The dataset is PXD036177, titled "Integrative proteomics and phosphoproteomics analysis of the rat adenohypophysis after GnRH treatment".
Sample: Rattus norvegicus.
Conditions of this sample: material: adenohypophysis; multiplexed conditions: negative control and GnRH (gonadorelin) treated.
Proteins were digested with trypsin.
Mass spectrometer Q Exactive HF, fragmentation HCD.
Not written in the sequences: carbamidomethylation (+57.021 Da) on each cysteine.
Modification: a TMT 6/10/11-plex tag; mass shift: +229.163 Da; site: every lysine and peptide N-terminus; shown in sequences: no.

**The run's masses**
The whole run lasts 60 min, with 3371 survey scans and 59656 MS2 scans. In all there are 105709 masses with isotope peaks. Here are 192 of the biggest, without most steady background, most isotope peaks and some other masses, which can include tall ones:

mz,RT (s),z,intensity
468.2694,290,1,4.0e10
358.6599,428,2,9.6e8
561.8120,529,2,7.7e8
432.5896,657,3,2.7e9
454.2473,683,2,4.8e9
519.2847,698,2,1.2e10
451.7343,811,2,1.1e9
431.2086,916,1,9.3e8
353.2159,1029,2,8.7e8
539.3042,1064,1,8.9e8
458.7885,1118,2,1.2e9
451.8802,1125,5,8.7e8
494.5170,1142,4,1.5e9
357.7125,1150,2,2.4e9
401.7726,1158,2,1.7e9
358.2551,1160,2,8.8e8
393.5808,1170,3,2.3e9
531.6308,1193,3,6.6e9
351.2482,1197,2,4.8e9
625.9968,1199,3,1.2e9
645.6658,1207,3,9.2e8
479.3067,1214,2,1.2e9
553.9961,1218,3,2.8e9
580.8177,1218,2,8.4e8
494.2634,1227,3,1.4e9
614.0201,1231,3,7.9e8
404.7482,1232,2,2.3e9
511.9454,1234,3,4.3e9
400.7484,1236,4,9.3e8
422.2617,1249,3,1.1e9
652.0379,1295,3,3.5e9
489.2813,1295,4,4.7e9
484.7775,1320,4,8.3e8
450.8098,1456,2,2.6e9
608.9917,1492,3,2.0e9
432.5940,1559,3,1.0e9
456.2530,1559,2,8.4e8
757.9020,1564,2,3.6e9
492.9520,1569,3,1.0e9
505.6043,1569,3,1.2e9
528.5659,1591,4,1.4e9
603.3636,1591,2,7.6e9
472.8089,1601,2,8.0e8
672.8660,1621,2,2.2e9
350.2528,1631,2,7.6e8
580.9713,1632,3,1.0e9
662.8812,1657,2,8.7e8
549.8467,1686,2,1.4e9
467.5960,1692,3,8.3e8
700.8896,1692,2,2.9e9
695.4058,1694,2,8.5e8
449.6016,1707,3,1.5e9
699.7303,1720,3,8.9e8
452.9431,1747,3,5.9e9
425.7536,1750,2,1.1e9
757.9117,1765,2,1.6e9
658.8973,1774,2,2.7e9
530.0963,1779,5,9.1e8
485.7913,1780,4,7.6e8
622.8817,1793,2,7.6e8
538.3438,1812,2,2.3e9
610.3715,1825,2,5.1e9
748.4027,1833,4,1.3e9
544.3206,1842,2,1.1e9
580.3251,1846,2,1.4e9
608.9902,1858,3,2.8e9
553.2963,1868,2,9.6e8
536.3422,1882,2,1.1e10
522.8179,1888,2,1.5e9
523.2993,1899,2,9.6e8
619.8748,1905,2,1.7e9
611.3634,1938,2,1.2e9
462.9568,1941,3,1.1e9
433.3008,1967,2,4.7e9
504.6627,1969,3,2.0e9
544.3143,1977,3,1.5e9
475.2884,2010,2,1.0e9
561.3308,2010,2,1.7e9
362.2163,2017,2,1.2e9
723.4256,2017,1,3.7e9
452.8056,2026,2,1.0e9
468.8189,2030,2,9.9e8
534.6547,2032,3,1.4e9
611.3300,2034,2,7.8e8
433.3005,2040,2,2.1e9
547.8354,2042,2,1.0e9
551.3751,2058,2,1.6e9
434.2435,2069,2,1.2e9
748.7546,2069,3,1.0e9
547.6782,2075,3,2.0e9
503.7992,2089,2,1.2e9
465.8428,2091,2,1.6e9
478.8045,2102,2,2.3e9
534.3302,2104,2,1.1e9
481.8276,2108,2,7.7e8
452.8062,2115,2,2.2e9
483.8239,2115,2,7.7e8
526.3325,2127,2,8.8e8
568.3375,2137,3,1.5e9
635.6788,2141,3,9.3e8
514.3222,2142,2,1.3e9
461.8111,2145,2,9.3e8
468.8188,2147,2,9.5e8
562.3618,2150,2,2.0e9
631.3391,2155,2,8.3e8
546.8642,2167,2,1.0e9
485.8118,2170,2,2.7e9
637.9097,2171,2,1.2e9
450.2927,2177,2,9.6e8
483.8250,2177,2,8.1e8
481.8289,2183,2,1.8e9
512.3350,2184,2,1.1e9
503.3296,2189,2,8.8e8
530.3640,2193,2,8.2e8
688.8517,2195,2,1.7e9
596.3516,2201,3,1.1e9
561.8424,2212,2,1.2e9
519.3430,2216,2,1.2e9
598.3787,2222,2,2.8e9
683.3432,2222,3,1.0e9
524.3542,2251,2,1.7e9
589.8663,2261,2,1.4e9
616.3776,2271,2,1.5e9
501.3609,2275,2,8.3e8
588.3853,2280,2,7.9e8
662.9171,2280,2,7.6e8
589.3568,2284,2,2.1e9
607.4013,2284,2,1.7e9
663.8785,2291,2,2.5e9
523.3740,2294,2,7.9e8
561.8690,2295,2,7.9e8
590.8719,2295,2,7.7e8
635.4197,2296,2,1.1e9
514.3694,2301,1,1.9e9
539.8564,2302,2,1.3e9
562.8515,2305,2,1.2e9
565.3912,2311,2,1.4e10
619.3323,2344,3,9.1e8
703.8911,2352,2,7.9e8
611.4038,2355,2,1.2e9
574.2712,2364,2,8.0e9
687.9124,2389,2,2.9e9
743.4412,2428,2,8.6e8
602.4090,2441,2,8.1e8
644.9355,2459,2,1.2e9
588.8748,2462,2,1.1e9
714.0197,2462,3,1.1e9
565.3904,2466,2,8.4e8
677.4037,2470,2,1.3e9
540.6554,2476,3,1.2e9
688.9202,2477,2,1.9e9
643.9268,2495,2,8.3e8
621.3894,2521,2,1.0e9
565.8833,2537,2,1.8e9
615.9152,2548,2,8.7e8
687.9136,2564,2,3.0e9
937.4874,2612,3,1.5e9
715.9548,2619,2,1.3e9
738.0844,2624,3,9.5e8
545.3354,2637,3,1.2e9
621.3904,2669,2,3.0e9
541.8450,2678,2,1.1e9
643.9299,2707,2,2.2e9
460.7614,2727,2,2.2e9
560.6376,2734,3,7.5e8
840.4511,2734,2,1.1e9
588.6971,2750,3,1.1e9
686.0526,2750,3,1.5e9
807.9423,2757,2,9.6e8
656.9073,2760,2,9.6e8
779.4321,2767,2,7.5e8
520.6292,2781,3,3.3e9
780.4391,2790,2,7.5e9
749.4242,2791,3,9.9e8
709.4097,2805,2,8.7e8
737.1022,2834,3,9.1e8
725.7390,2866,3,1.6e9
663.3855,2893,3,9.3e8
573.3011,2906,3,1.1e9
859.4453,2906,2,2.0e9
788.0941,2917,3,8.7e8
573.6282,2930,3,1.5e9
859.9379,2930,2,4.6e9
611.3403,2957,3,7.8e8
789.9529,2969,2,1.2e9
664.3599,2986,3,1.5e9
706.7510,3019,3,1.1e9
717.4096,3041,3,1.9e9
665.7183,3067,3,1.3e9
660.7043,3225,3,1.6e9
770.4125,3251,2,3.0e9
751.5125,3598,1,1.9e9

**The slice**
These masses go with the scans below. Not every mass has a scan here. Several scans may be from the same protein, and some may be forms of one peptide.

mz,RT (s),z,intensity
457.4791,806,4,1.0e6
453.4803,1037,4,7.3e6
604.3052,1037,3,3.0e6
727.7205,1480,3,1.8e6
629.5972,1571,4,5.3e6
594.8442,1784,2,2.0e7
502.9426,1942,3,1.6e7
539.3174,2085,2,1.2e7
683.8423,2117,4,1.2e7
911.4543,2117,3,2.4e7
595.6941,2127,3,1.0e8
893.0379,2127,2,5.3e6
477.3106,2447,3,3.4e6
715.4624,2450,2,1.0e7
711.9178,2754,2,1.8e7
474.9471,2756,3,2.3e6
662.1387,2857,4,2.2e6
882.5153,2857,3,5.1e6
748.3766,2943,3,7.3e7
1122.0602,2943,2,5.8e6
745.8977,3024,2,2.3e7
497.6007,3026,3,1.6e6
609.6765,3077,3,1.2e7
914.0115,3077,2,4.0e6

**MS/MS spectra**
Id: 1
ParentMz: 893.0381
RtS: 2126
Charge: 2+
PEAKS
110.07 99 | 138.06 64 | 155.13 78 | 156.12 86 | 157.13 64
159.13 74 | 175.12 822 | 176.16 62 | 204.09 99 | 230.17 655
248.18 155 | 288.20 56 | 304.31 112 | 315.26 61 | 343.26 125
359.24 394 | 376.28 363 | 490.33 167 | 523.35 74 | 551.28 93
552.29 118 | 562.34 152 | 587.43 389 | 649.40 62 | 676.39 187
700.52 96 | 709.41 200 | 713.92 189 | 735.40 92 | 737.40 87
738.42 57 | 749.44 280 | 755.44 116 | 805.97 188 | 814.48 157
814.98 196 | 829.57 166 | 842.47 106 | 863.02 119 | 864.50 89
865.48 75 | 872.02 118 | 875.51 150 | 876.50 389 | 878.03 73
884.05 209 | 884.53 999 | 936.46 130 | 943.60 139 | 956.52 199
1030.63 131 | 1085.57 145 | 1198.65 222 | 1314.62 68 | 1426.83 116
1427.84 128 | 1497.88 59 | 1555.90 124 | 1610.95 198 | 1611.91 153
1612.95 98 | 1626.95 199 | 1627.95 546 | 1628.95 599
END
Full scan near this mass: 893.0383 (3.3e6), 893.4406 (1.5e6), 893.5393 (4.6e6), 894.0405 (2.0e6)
Ranked matches:
- KLENSPLGEALR 99%
Peak assignments:
884.53  precursor-NH3++
175.12  y1
230.17  tag ion
359.24  y3
587.43  b1
749.44  b10++
1198.65  y11
956.52  y9
1610.95  b11
713.92  b9++
805.97  b11++
829.57  b3
1085.57  y10
943.60  b4
1030.63  b5
1427.84  b9 isotope
1426.83  b9
755.44  y7
842.47  y8
700.52  b2
649.40  b8++
1497.88  b10
738.42  y7-NH3
288.20  y2

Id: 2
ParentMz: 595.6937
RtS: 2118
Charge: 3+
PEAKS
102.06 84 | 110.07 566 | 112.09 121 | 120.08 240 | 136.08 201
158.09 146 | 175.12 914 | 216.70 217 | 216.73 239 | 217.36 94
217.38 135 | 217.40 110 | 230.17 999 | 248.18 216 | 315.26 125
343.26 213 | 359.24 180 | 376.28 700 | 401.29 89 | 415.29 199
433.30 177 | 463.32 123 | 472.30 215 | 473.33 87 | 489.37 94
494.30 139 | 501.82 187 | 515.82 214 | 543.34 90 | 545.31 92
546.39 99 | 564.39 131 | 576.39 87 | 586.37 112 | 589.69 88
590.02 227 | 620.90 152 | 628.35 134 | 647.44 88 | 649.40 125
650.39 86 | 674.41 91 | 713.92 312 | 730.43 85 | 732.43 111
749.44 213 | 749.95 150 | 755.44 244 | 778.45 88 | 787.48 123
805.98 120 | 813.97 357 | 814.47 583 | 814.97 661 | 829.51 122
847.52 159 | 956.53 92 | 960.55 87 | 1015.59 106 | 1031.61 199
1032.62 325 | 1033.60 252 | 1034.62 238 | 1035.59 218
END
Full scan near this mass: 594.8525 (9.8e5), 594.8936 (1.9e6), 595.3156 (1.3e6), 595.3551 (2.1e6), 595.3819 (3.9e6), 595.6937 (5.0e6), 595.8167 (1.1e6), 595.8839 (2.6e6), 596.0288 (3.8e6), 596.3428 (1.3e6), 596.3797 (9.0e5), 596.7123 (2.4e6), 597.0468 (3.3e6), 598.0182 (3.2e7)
Same neutral mass as scan 1, in a different charge state and at about the same time. Recurring here: that scan's b8++, b9++, b10++, b11++, y1, y3, y7 and y9.
Ranked matches:
- KLENSPLGEALR 99%
Peak assignments:
230.17  tag ion
175.12  y1
713.92  b9++
755.44  y7
590.02  precursor-NH3+++
472.30  b4++
515.82  b5++
749.44  b10++
415.29  b3++
359.24  y3
620.90  b7++
158.09  y1-NH3
649.40  b8++
112.09  R-NH3 immonium
805.98  b11++
956.53  y9
545.31  y5
589.69  precursor-H2O+++
102.06  E immonium

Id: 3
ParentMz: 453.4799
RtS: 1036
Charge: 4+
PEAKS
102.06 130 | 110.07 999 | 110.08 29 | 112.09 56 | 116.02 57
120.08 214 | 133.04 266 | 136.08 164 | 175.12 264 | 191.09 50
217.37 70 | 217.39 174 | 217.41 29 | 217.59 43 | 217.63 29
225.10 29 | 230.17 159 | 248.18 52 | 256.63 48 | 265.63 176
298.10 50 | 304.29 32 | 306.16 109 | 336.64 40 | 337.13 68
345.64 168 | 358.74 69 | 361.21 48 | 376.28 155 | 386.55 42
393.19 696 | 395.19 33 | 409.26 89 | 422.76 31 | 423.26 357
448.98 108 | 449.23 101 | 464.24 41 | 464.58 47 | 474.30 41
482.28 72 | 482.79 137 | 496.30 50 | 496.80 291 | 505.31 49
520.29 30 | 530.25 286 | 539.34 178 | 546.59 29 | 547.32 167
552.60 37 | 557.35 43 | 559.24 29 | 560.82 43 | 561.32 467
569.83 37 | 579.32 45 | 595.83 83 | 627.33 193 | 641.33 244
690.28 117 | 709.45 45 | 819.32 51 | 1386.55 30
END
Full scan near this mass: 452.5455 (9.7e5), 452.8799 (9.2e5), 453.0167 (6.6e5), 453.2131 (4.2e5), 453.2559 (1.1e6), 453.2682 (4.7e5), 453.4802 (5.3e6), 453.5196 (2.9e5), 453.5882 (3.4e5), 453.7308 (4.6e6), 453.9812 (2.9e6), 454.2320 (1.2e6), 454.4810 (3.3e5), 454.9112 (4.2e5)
Ranked matches:
- EKEFECHSMR 99%
Peak assignments:
110.07  H immonium
393.19  y3
561.32  b5++
423.26  b3++
496.80  b4++
530.25  y4
133.04  C(cam) immonium
175.12  y1
641.33  b6++
120.08  F immonium
265.63  y4++
345.64  y5++
230.17  tag ion
102.06  E immonium
690.28  y5
306.16  y2
448.98  precursor-H2O++++
449.23  precursor-NH3++++
358.74  b2++
337.13  y5-NH3++
112.09  R-NH3 immonium
819.32  y6
298.10  int CH
256.63  y4-H2O++
336.64  y5-H2O++
225.10  int HS

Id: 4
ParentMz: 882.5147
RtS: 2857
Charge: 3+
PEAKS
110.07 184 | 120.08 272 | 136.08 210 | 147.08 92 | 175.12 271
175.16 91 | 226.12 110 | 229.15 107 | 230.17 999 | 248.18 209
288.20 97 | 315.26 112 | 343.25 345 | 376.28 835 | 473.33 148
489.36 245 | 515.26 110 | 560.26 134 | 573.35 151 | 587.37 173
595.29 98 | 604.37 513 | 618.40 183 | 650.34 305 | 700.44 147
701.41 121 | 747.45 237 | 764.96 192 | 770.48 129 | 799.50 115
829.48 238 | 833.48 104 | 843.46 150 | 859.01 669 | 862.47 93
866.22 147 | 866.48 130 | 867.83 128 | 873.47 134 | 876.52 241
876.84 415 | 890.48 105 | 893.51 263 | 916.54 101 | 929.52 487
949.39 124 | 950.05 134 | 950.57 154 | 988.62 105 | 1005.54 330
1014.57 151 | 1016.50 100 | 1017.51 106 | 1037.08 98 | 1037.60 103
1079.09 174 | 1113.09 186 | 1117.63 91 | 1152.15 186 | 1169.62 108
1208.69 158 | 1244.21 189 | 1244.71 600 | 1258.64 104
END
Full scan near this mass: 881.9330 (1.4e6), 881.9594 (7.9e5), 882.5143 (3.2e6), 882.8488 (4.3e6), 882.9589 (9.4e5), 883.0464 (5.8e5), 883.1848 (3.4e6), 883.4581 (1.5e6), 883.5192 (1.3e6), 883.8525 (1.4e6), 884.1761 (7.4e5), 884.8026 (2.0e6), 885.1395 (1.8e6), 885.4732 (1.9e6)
Ranked matches:
- LTEQLDLKEEQIEELK 99%
Peak assignments:
230.17  tag ion
376.28  y1
859.01  y10++
929.52  b6
876.84  precursor-NH3+++
343.25  b1
893.51  b11++
489.36  y2
876.52  precursor-H2O+++
829.48  b10++
747.45  y4
764.96  b9++
1152.15  y15++
618.40  y3
1079.09  b14++
1014.57  b13++
573.35  b3
700.44  b8++
950.05  b12++
701.41  b4
315.26  a1
916.54  y11++
1037.08  y13++
1117.63  y7

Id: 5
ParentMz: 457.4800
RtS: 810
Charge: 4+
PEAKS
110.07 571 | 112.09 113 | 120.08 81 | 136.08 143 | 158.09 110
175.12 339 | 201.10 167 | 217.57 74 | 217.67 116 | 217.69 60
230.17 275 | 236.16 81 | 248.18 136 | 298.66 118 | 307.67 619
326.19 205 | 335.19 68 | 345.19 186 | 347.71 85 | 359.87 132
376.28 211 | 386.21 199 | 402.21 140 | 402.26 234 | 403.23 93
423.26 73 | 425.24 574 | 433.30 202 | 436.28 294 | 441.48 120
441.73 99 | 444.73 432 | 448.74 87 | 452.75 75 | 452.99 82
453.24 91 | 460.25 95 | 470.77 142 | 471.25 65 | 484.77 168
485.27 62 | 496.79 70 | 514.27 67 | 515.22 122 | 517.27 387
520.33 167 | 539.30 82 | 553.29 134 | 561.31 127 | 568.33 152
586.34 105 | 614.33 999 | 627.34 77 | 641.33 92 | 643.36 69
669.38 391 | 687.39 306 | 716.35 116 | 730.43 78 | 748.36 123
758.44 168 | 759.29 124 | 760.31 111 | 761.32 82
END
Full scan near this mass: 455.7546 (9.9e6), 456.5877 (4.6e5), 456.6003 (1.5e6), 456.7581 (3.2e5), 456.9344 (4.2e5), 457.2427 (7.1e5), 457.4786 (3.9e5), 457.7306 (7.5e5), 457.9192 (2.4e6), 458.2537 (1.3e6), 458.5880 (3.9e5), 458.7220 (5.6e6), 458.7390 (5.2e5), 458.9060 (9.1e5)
Against scan 3, this peptide measures about 16.00 Da heavier. Shared peaks include scan 3's b3++, b4++, b5++, b6++ and y1.
Ranked matches:
- EKEFECHSM[Oxidation]R 90%
Peak assignments:
110.07  H immonium
175.12  y1
230.17  tag ion
561.31  b5++
112.09  R-NH3 immonium
158.09  y1-NH3
641.33  b6++
120.08  F immonium
423.26  b3++
496.79  b4++
Likely co-fragmented peptide: ATPSTAPGTSPR/3 at m/z 457.92, with b2 402.26, y4 460.25, y5 517.27, b4 586.34, y6 614.33

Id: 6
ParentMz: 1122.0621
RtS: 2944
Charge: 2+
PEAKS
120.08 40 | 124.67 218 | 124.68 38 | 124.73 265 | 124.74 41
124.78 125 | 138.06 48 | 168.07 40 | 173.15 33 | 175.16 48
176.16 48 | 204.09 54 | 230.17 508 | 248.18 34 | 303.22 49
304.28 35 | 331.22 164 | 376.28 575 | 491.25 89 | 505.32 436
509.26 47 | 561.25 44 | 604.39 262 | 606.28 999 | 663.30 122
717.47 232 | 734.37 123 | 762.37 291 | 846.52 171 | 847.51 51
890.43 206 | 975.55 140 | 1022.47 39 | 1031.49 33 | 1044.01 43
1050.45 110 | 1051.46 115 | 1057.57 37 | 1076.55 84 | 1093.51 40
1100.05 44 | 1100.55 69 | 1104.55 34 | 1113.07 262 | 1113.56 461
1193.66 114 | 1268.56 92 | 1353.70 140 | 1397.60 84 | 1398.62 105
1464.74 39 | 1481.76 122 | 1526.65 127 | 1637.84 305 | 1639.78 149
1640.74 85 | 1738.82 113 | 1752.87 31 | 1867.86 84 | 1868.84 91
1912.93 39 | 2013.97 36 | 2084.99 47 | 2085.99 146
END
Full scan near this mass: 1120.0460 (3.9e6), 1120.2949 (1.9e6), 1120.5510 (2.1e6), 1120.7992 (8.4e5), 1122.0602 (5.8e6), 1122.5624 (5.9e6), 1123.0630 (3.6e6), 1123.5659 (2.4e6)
Ranked matches:
- TCDGVQCAFEELVEK 99%
Peak assignments:
606.28  b3
376.28  y1
230.17  tag ion
1113.56  precursor-NH3++
505.32  y2
1637.84  y12
762.37  b5
604.39  y3
1113.07  precursor-H2O++
717.47  y4
890.43  b6
846.52  y5
331.22  b1
975.55  y6
1353.70  y9
1526.65  b11
734.37  a5
1481.76  y10
663.30  b4
1051.46  b7 isotope
1193.66  y8
1738.82  b13
1050.45  b7
1268.56  b9
491.25  b2
1867.86  b14
1397.60  b10
303.22  a1
120.08  F immonium
1464.74  y10-NH3
1752.87  y13

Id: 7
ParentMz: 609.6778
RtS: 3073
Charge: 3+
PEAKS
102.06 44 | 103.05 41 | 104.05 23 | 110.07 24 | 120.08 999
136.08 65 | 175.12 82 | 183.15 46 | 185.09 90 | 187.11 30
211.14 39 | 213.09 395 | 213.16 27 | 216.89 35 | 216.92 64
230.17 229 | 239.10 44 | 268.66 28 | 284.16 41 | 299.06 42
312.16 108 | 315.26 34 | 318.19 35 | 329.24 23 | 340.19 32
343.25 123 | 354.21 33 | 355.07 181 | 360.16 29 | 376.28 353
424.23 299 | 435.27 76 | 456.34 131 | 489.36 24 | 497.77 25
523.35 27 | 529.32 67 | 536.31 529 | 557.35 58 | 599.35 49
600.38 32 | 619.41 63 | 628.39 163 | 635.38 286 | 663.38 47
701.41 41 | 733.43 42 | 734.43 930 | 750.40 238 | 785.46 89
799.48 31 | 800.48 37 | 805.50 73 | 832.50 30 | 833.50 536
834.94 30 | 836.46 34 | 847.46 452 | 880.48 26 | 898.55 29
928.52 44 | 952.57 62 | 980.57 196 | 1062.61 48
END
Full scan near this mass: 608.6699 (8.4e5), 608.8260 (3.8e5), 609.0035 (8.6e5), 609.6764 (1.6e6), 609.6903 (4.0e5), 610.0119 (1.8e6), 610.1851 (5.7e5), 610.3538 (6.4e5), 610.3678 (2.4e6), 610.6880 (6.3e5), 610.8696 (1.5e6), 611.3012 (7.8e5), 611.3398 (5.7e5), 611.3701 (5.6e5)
Ranked matches:
- ILYDVFPDVCK 99%
Peak assignments:
120.08  F immonium
734.43  b4
833.50  b5
536.31  y2
847.46  y5
213.09  int PD
376.28  y1
424.23  y5++
635.38  y3
750.40  y4
230.17  tag ion
980.57  b6
456.34  b2
343.25  b1
312.16  int PDV
185.09  int PD-CO
805.50  a5
136.08  Y immonium
619.41  b3
952.57  a6
318.19  y3++
315.26  a1
360.16  int FPD
268.66  y2++
497.77  y6++

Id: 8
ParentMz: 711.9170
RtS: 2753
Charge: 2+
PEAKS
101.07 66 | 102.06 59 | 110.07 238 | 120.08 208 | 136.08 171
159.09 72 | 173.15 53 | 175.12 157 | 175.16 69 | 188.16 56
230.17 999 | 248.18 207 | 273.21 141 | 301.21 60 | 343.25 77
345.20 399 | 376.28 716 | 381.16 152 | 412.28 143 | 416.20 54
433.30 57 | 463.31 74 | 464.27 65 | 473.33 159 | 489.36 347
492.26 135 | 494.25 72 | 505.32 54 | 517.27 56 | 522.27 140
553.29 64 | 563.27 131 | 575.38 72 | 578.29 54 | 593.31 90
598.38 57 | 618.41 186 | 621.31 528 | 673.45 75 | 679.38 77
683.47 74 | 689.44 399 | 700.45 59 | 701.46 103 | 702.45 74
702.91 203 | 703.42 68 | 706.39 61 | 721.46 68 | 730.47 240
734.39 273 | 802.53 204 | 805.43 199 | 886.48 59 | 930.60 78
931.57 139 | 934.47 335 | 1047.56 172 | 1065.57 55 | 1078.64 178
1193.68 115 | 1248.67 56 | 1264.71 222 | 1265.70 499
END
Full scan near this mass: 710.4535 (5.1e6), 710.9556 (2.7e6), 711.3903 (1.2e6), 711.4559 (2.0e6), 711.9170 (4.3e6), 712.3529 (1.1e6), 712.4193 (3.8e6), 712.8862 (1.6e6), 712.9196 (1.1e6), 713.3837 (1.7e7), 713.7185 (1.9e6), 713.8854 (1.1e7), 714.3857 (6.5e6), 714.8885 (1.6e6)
Ranked matches:
- DFEIAELK 99%
Peak assignments:
230.17  tag ion
376.28  y1
621.31  b3
345.20  b1
689.44  y4
489.36  y2
934.47  b6
734.39  b4
120.08  F immonium
802.53  y5
702.91  precursor-H2O++
805.43  b5
618.41  y3
1078.64  y7
1047.56  b7
931.57  y6
492.26  b2
593.31  a3
464.27  a2
102.06  E immonium

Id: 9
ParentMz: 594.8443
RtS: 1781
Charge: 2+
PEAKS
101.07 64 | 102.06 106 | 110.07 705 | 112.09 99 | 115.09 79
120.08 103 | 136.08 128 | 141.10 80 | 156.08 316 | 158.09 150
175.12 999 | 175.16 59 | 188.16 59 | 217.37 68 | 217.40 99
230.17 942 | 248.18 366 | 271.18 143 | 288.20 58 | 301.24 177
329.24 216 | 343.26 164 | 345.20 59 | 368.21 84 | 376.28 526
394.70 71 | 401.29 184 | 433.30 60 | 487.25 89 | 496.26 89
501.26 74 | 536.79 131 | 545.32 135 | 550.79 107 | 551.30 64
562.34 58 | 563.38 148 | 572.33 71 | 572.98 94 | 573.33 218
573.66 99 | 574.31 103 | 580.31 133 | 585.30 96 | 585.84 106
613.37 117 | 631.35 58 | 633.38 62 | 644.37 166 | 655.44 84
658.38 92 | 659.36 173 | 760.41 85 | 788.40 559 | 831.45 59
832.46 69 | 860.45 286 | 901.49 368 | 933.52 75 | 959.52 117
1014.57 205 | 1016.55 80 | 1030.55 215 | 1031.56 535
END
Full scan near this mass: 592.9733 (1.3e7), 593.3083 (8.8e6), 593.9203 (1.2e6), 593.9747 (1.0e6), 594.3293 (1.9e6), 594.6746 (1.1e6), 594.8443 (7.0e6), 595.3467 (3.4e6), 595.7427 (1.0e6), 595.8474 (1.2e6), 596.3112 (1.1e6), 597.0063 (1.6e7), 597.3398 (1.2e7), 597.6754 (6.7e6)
Ranked matches:
- VSENELLR 99%
Peak assignments:
175.12  y1
230.17  tag ion
788.40  b5
901.49  b6
860.45  y7
329.24  b1
1014.57  b7
401.29  y3
301.24  a1
659.36  b4
644.37  y5
158.09  y1-NH3
271.18  y2-NH3
545.32  b3
585.84  precursor-H2O++
102.06  E immonium
112.09  R-NH3 immonium
760.41  a5
288.20  y2

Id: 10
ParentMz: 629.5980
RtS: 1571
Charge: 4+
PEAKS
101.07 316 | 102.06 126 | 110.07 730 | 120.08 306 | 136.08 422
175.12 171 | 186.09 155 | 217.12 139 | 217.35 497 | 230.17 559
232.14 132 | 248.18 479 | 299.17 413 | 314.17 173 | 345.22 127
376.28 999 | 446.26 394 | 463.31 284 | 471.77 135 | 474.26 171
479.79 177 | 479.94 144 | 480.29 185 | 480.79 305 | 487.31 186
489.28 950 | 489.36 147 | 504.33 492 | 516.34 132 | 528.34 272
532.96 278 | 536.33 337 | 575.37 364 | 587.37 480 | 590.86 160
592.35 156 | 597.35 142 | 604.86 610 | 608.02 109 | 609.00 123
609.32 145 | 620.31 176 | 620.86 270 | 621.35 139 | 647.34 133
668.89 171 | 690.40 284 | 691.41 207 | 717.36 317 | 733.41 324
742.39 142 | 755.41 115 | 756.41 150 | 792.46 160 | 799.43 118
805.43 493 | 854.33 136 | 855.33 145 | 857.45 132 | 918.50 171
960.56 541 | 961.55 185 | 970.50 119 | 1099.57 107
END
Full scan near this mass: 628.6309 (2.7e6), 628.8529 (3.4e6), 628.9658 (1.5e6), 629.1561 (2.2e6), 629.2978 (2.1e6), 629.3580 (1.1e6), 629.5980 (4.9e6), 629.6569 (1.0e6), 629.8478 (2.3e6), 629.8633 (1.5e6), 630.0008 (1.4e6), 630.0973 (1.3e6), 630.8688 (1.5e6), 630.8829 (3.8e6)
Ranked matches:
- KQNELHQEMLDDAQK via the M+1 peak 99%
Peak assignments:
376.28  y1
489.28  b8+++
110.07  H immonium
604.86  b6++
230.17  tag ion
805.43  y5
504.33  y2
446.26  b7+++
575.37  y3
536.33  b5++
733.41  b8++
101.07  Q immonium
690.40  y4
532.96  b9+++
487.31  y2-NH3
480.29  b4++ isotope
479.79  b4++
668.89  b7++
918.50  y6
647.34  b12+++
102.06  E immonium
609.00  b11+++
970.50  b12++

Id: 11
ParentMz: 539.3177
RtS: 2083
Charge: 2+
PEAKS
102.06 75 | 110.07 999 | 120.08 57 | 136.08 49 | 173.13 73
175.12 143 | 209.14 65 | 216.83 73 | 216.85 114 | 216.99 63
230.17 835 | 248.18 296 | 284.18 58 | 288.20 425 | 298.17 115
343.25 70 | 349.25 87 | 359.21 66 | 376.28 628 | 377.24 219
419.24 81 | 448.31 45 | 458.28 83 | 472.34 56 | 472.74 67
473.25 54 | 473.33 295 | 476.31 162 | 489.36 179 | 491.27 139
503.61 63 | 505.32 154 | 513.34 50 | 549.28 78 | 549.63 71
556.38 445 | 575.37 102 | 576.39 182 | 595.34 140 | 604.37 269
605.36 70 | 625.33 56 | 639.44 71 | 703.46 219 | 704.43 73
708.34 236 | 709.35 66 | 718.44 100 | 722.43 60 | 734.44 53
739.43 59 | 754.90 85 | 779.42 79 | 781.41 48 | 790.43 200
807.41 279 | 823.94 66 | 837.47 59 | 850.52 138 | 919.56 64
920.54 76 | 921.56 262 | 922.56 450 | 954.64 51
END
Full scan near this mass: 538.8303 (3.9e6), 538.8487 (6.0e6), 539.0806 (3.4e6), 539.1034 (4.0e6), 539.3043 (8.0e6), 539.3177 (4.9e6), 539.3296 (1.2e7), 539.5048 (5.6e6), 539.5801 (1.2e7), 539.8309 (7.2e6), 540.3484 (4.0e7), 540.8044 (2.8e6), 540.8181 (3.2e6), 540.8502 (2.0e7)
Ranked matches: no confident match

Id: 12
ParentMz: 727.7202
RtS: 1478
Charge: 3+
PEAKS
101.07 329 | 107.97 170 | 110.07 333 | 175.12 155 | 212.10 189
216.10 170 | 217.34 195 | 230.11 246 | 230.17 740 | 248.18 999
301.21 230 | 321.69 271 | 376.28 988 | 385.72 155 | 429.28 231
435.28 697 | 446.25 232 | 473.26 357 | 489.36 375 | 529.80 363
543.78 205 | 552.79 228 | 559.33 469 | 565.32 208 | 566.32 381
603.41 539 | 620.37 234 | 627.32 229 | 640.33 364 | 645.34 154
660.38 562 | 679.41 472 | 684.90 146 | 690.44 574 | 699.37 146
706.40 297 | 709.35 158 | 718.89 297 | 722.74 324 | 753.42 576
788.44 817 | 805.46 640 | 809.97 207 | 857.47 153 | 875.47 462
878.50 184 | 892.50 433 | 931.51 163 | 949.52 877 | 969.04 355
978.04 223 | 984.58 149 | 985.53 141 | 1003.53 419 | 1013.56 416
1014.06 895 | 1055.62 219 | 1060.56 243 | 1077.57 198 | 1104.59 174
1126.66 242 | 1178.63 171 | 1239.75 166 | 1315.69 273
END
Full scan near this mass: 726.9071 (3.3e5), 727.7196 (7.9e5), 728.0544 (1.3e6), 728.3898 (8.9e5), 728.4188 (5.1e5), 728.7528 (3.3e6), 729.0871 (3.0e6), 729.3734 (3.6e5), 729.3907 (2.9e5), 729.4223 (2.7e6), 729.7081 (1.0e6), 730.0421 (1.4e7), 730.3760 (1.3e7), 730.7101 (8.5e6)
Ranked matches:
- SELTQSQTQGSN[Deamidated]SNLK 99%
Peak assignments:
376.28  y1
949.52  y7
788.44  b5
230.17  tag ion
805.46  y5
690.44  y4
660.38  b4
603.41  y3
559.33  b3
875.47  b6
892.50  y6
1003.53  b7
489.36  y2
101.07  Q immonium
1060.56  y8-NH3
446.25  b2
1077.57  y8
1178.63  y9
931.51  y7-H2O
645.34  y10-NH3++
857.47  b6-H2O

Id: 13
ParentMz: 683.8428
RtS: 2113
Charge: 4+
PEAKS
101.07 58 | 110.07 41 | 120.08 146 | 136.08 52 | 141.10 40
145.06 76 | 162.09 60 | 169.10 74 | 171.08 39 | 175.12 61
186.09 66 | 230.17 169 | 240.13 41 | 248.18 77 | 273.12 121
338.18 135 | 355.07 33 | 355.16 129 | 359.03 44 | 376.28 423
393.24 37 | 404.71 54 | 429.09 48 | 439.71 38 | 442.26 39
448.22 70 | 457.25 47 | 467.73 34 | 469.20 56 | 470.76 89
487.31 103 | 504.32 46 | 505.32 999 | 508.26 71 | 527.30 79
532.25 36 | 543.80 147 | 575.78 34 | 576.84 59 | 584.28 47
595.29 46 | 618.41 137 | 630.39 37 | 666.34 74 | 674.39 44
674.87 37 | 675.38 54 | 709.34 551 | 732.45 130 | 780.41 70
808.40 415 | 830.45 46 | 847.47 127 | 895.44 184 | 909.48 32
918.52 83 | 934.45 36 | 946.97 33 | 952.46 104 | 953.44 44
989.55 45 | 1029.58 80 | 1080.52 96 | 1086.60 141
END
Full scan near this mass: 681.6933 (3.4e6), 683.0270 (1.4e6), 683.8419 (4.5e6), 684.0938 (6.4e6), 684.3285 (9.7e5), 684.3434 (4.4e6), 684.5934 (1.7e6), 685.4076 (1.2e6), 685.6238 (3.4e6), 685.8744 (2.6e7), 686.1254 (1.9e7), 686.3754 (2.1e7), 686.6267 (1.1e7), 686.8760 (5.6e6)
Ranked matches:
- YDSNVSGQSSFGTSPAADNIEK 99%
Peak assignments:
505.32  y2
709.34  b4
376.28  y1
808.40  b5
895.44  b6
230.17  tag ion
543.80  y8++
120.08  F immonium
1086.60  y8
618.41  y3
732.45  y4
355.16  int PAAD
847.47  y5
273.12  int SGQ
952.46  b7
487.31  y2-H2O
1080.52  b8
918.52  y6
145.06  int SG
169.10  int PA
508.26  b2
780.41  a5
186.09  int GQ
101.07  Q immonium
469.20  int PAADN
136.08  Y immonium
830.45  y5-NH3
595.29  b3
989.55  y7
240.13  int PAA
141.10  int PA-CO
393.24  b1
934.45  b7-H2O

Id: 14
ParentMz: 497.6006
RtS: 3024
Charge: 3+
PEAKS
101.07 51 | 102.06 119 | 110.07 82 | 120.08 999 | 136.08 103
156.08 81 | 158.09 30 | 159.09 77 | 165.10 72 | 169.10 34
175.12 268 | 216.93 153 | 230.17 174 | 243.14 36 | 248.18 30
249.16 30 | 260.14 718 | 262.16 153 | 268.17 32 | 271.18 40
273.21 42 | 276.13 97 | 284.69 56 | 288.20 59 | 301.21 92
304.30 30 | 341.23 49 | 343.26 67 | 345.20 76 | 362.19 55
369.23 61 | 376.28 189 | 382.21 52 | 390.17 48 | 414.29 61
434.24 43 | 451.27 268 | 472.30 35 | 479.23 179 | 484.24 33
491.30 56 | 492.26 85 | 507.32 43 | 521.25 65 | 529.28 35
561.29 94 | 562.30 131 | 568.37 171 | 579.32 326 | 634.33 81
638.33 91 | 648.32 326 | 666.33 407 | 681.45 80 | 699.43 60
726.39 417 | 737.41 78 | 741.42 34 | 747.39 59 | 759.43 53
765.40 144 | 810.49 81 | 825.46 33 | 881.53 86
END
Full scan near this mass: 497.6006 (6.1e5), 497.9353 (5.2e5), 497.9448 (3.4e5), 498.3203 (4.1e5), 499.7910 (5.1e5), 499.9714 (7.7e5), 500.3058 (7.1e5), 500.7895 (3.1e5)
Ranked matches:
- DFSSVFQYLR 99%
Peak assignments:
120.08  F immonium
726.39  y5
666.33  b4
579.32  y4
648.32  b4-H2O
451.27  y3
175.12  y1
230.17  tag ion
765.40  b5
562.30  y4-NH3
136.08  Y immonium
276.13  int FQ
561.29  b3-H2O
638.33  a4
492.26  b2
737.41  a5
345.20  b1
747.39  b5-H2O
288.20  y2
101.07  Q immonium
434.24  y3-NH3
271.18  y2-NH3
825.46  y6
158.09  y1-NH3

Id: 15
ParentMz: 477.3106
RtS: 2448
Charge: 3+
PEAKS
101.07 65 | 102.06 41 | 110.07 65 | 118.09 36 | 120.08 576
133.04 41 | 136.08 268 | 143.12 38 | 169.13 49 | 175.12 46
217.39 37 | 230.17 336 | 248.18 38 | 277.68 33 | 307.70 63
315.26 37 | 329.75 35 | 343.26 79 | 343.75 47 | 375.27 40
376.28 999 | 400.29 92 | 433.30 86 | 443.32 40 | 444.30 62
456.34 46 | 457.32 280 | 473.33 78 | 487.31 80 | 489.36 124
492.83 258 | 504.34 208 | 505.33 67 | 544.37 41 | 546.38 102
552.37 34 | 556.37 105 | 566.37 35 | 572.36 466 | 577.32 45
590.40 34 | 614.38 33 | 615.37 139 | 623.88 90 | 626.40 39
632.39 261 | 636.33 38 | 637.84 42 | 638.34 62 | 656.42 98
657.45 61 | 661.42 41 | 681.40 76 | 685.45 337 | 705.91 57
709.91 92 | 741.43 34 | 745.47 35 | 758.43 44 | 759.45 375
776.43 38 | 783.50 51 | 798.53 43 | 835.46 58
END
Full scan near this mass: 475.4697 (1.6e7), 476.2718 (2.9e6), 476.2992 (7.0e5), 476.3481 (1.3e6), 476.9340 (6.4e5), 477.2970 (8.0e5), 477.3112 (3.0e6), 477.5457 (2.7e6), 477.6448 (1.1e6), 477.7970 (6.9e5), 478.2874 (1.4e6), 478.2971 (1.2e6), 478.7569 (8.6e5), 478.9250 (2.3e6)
Ranked matches:
- LTQIIQQK 99%
Peak assignments:
376.28  y1
572.36  b3
685.45  b4
230.17  tag ion
632.39  y3
504.34  y2
615.37  y3-NH3
487.31  y2-NH3
343.26  b1
101.07  Q immonium
444.30  b2
657.45  a4
798.53  b5
544.37  a3
315.26  a1
745.47  y4

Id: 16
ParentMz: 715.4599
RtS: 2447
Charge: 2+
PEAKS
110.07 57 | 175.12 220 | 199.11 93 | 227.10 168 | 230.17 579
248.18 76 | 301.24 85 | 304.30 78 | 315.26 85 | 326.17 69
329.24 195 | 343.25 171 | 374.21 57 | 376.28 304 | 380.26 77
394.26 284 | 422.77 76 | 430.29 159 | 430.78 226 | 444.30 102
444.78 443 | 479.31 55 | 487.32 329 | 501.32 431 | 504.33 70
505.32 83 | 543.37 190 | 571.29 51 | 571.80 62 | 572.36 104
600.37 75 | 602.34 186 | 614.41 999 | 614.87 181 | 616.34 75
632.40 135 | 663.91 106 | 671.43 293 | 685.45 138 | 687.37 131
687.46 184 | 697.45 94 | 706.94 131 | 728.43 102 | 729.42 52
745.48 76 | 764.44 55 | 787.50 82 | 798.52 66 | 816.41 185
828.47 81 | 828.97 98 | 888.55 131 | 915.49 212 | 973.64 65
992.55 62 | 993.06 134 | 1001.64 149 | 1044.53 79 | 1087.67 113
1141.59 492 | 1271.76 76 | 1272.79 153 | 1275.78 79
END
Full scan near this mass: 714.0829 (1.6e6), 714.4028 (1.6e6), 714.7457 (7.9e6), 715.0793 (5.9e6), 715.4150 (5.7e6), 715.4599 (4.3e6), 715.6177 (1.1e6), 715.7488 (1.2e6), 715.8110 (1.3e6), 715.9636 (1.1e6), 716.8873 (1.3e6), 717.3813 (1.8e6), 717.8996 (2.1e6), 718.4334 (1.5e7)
Same neutral mass as scan 15, at another charge and at about the same time. The peaks in common include that scan's b2, b3, b4, b5, y1, y2, y3 and y4.
Ranked matches:
- LTQIIQQK 90%
Peak assignments:
230.17  tag ion
376.28  y1
343.25  b1
685.45  b4
632.40  y3
1087.67  y7
572.36  b3
444.30  b2
315.26  a1
745.48  y4
504.33  y2
798.52  b5

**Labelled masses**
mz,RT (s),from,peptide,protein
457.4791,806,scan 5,EKEFECHSM[Oxidation]R,Trip11
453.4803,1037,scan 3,EKEFECHSMR,Trip11
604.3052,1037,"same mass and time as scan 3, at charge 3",EKEFECHSMR,Trip11
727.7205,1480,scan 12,SELTQSQTQGSN[Deamidated]SNLK,Trip11
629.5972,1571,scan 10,KQNELHQEMLDDAQK via the M+1 peak,Trip11
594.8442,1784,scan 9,VSENELLR,Trip11
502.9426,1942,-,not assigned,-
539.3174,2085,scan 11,not assigned,-
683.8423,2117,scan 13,YDSNVSGQSSFGTSPAADNIEK,Ociad1
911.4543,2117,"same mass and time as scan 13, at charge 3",YDSNVSGQSSFGTSPAADNIEK,Ociad1
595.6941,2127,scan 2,KLENSPLGEALR,Ociad1
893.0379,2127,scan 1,KLENSPLGEALR,Ociad1
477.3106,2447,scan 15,LTQIIQQK,Trip11
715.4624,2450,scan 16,LTQIIQQK,Trip11
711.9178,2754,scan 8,DFEIAELK,Trip11
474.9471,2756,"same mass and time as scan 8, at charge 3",DFEIAELK,Trip11
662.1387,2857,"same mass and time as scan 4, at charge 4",LTEQLDLKEEQIEELK,Trip11
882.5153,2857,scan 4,LTEQLDLKEEQIEELK,Trip11
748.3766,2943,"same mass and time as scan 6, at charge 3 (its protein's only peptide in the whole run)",TCDGVQCAFEELVEK,Rab18 (rests on one peptide)
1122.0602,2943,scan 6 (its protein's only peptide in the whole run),TCDGVQCAFEELVEK,Rab18 (rests on one peptide)
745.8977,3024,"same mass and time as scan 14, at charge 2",DFSSVFQYLR,Hibadh
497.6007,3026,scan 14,DFSSVFQYLR,Hibadh
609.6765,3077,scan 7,ILYDVFPDVCK,Hibadh
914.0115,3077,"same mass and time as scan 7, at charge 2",ILYDVFPDVCK,Hibadh

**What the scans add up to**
- Scans 1, 2 and 13: 2 peptides of OCIA domain-containing protein 1 (Ociad1, Q5XIG4). These scans cover residues 104-115 and 134-155 of its 247 residues.
- Scans 3, 4, 5, 8, 9, 10, 12, 15 and 16: 7 peptides of Thyroid hormone receptor interactor 11 (Trip11, D4ABD7). These scans cover residues 559-574, 703-710, 988-995, 1365-1372, 1426-1435 and 1667-1697 of its 1910 residues.
- Scans 7 and 14: 2 peptides of 3-hydroxyisobutyrate dehydrogenase, mitochondrial (Hibadh, P29266). These scans cover residues 65-75 and 321-330 of its 335 residues.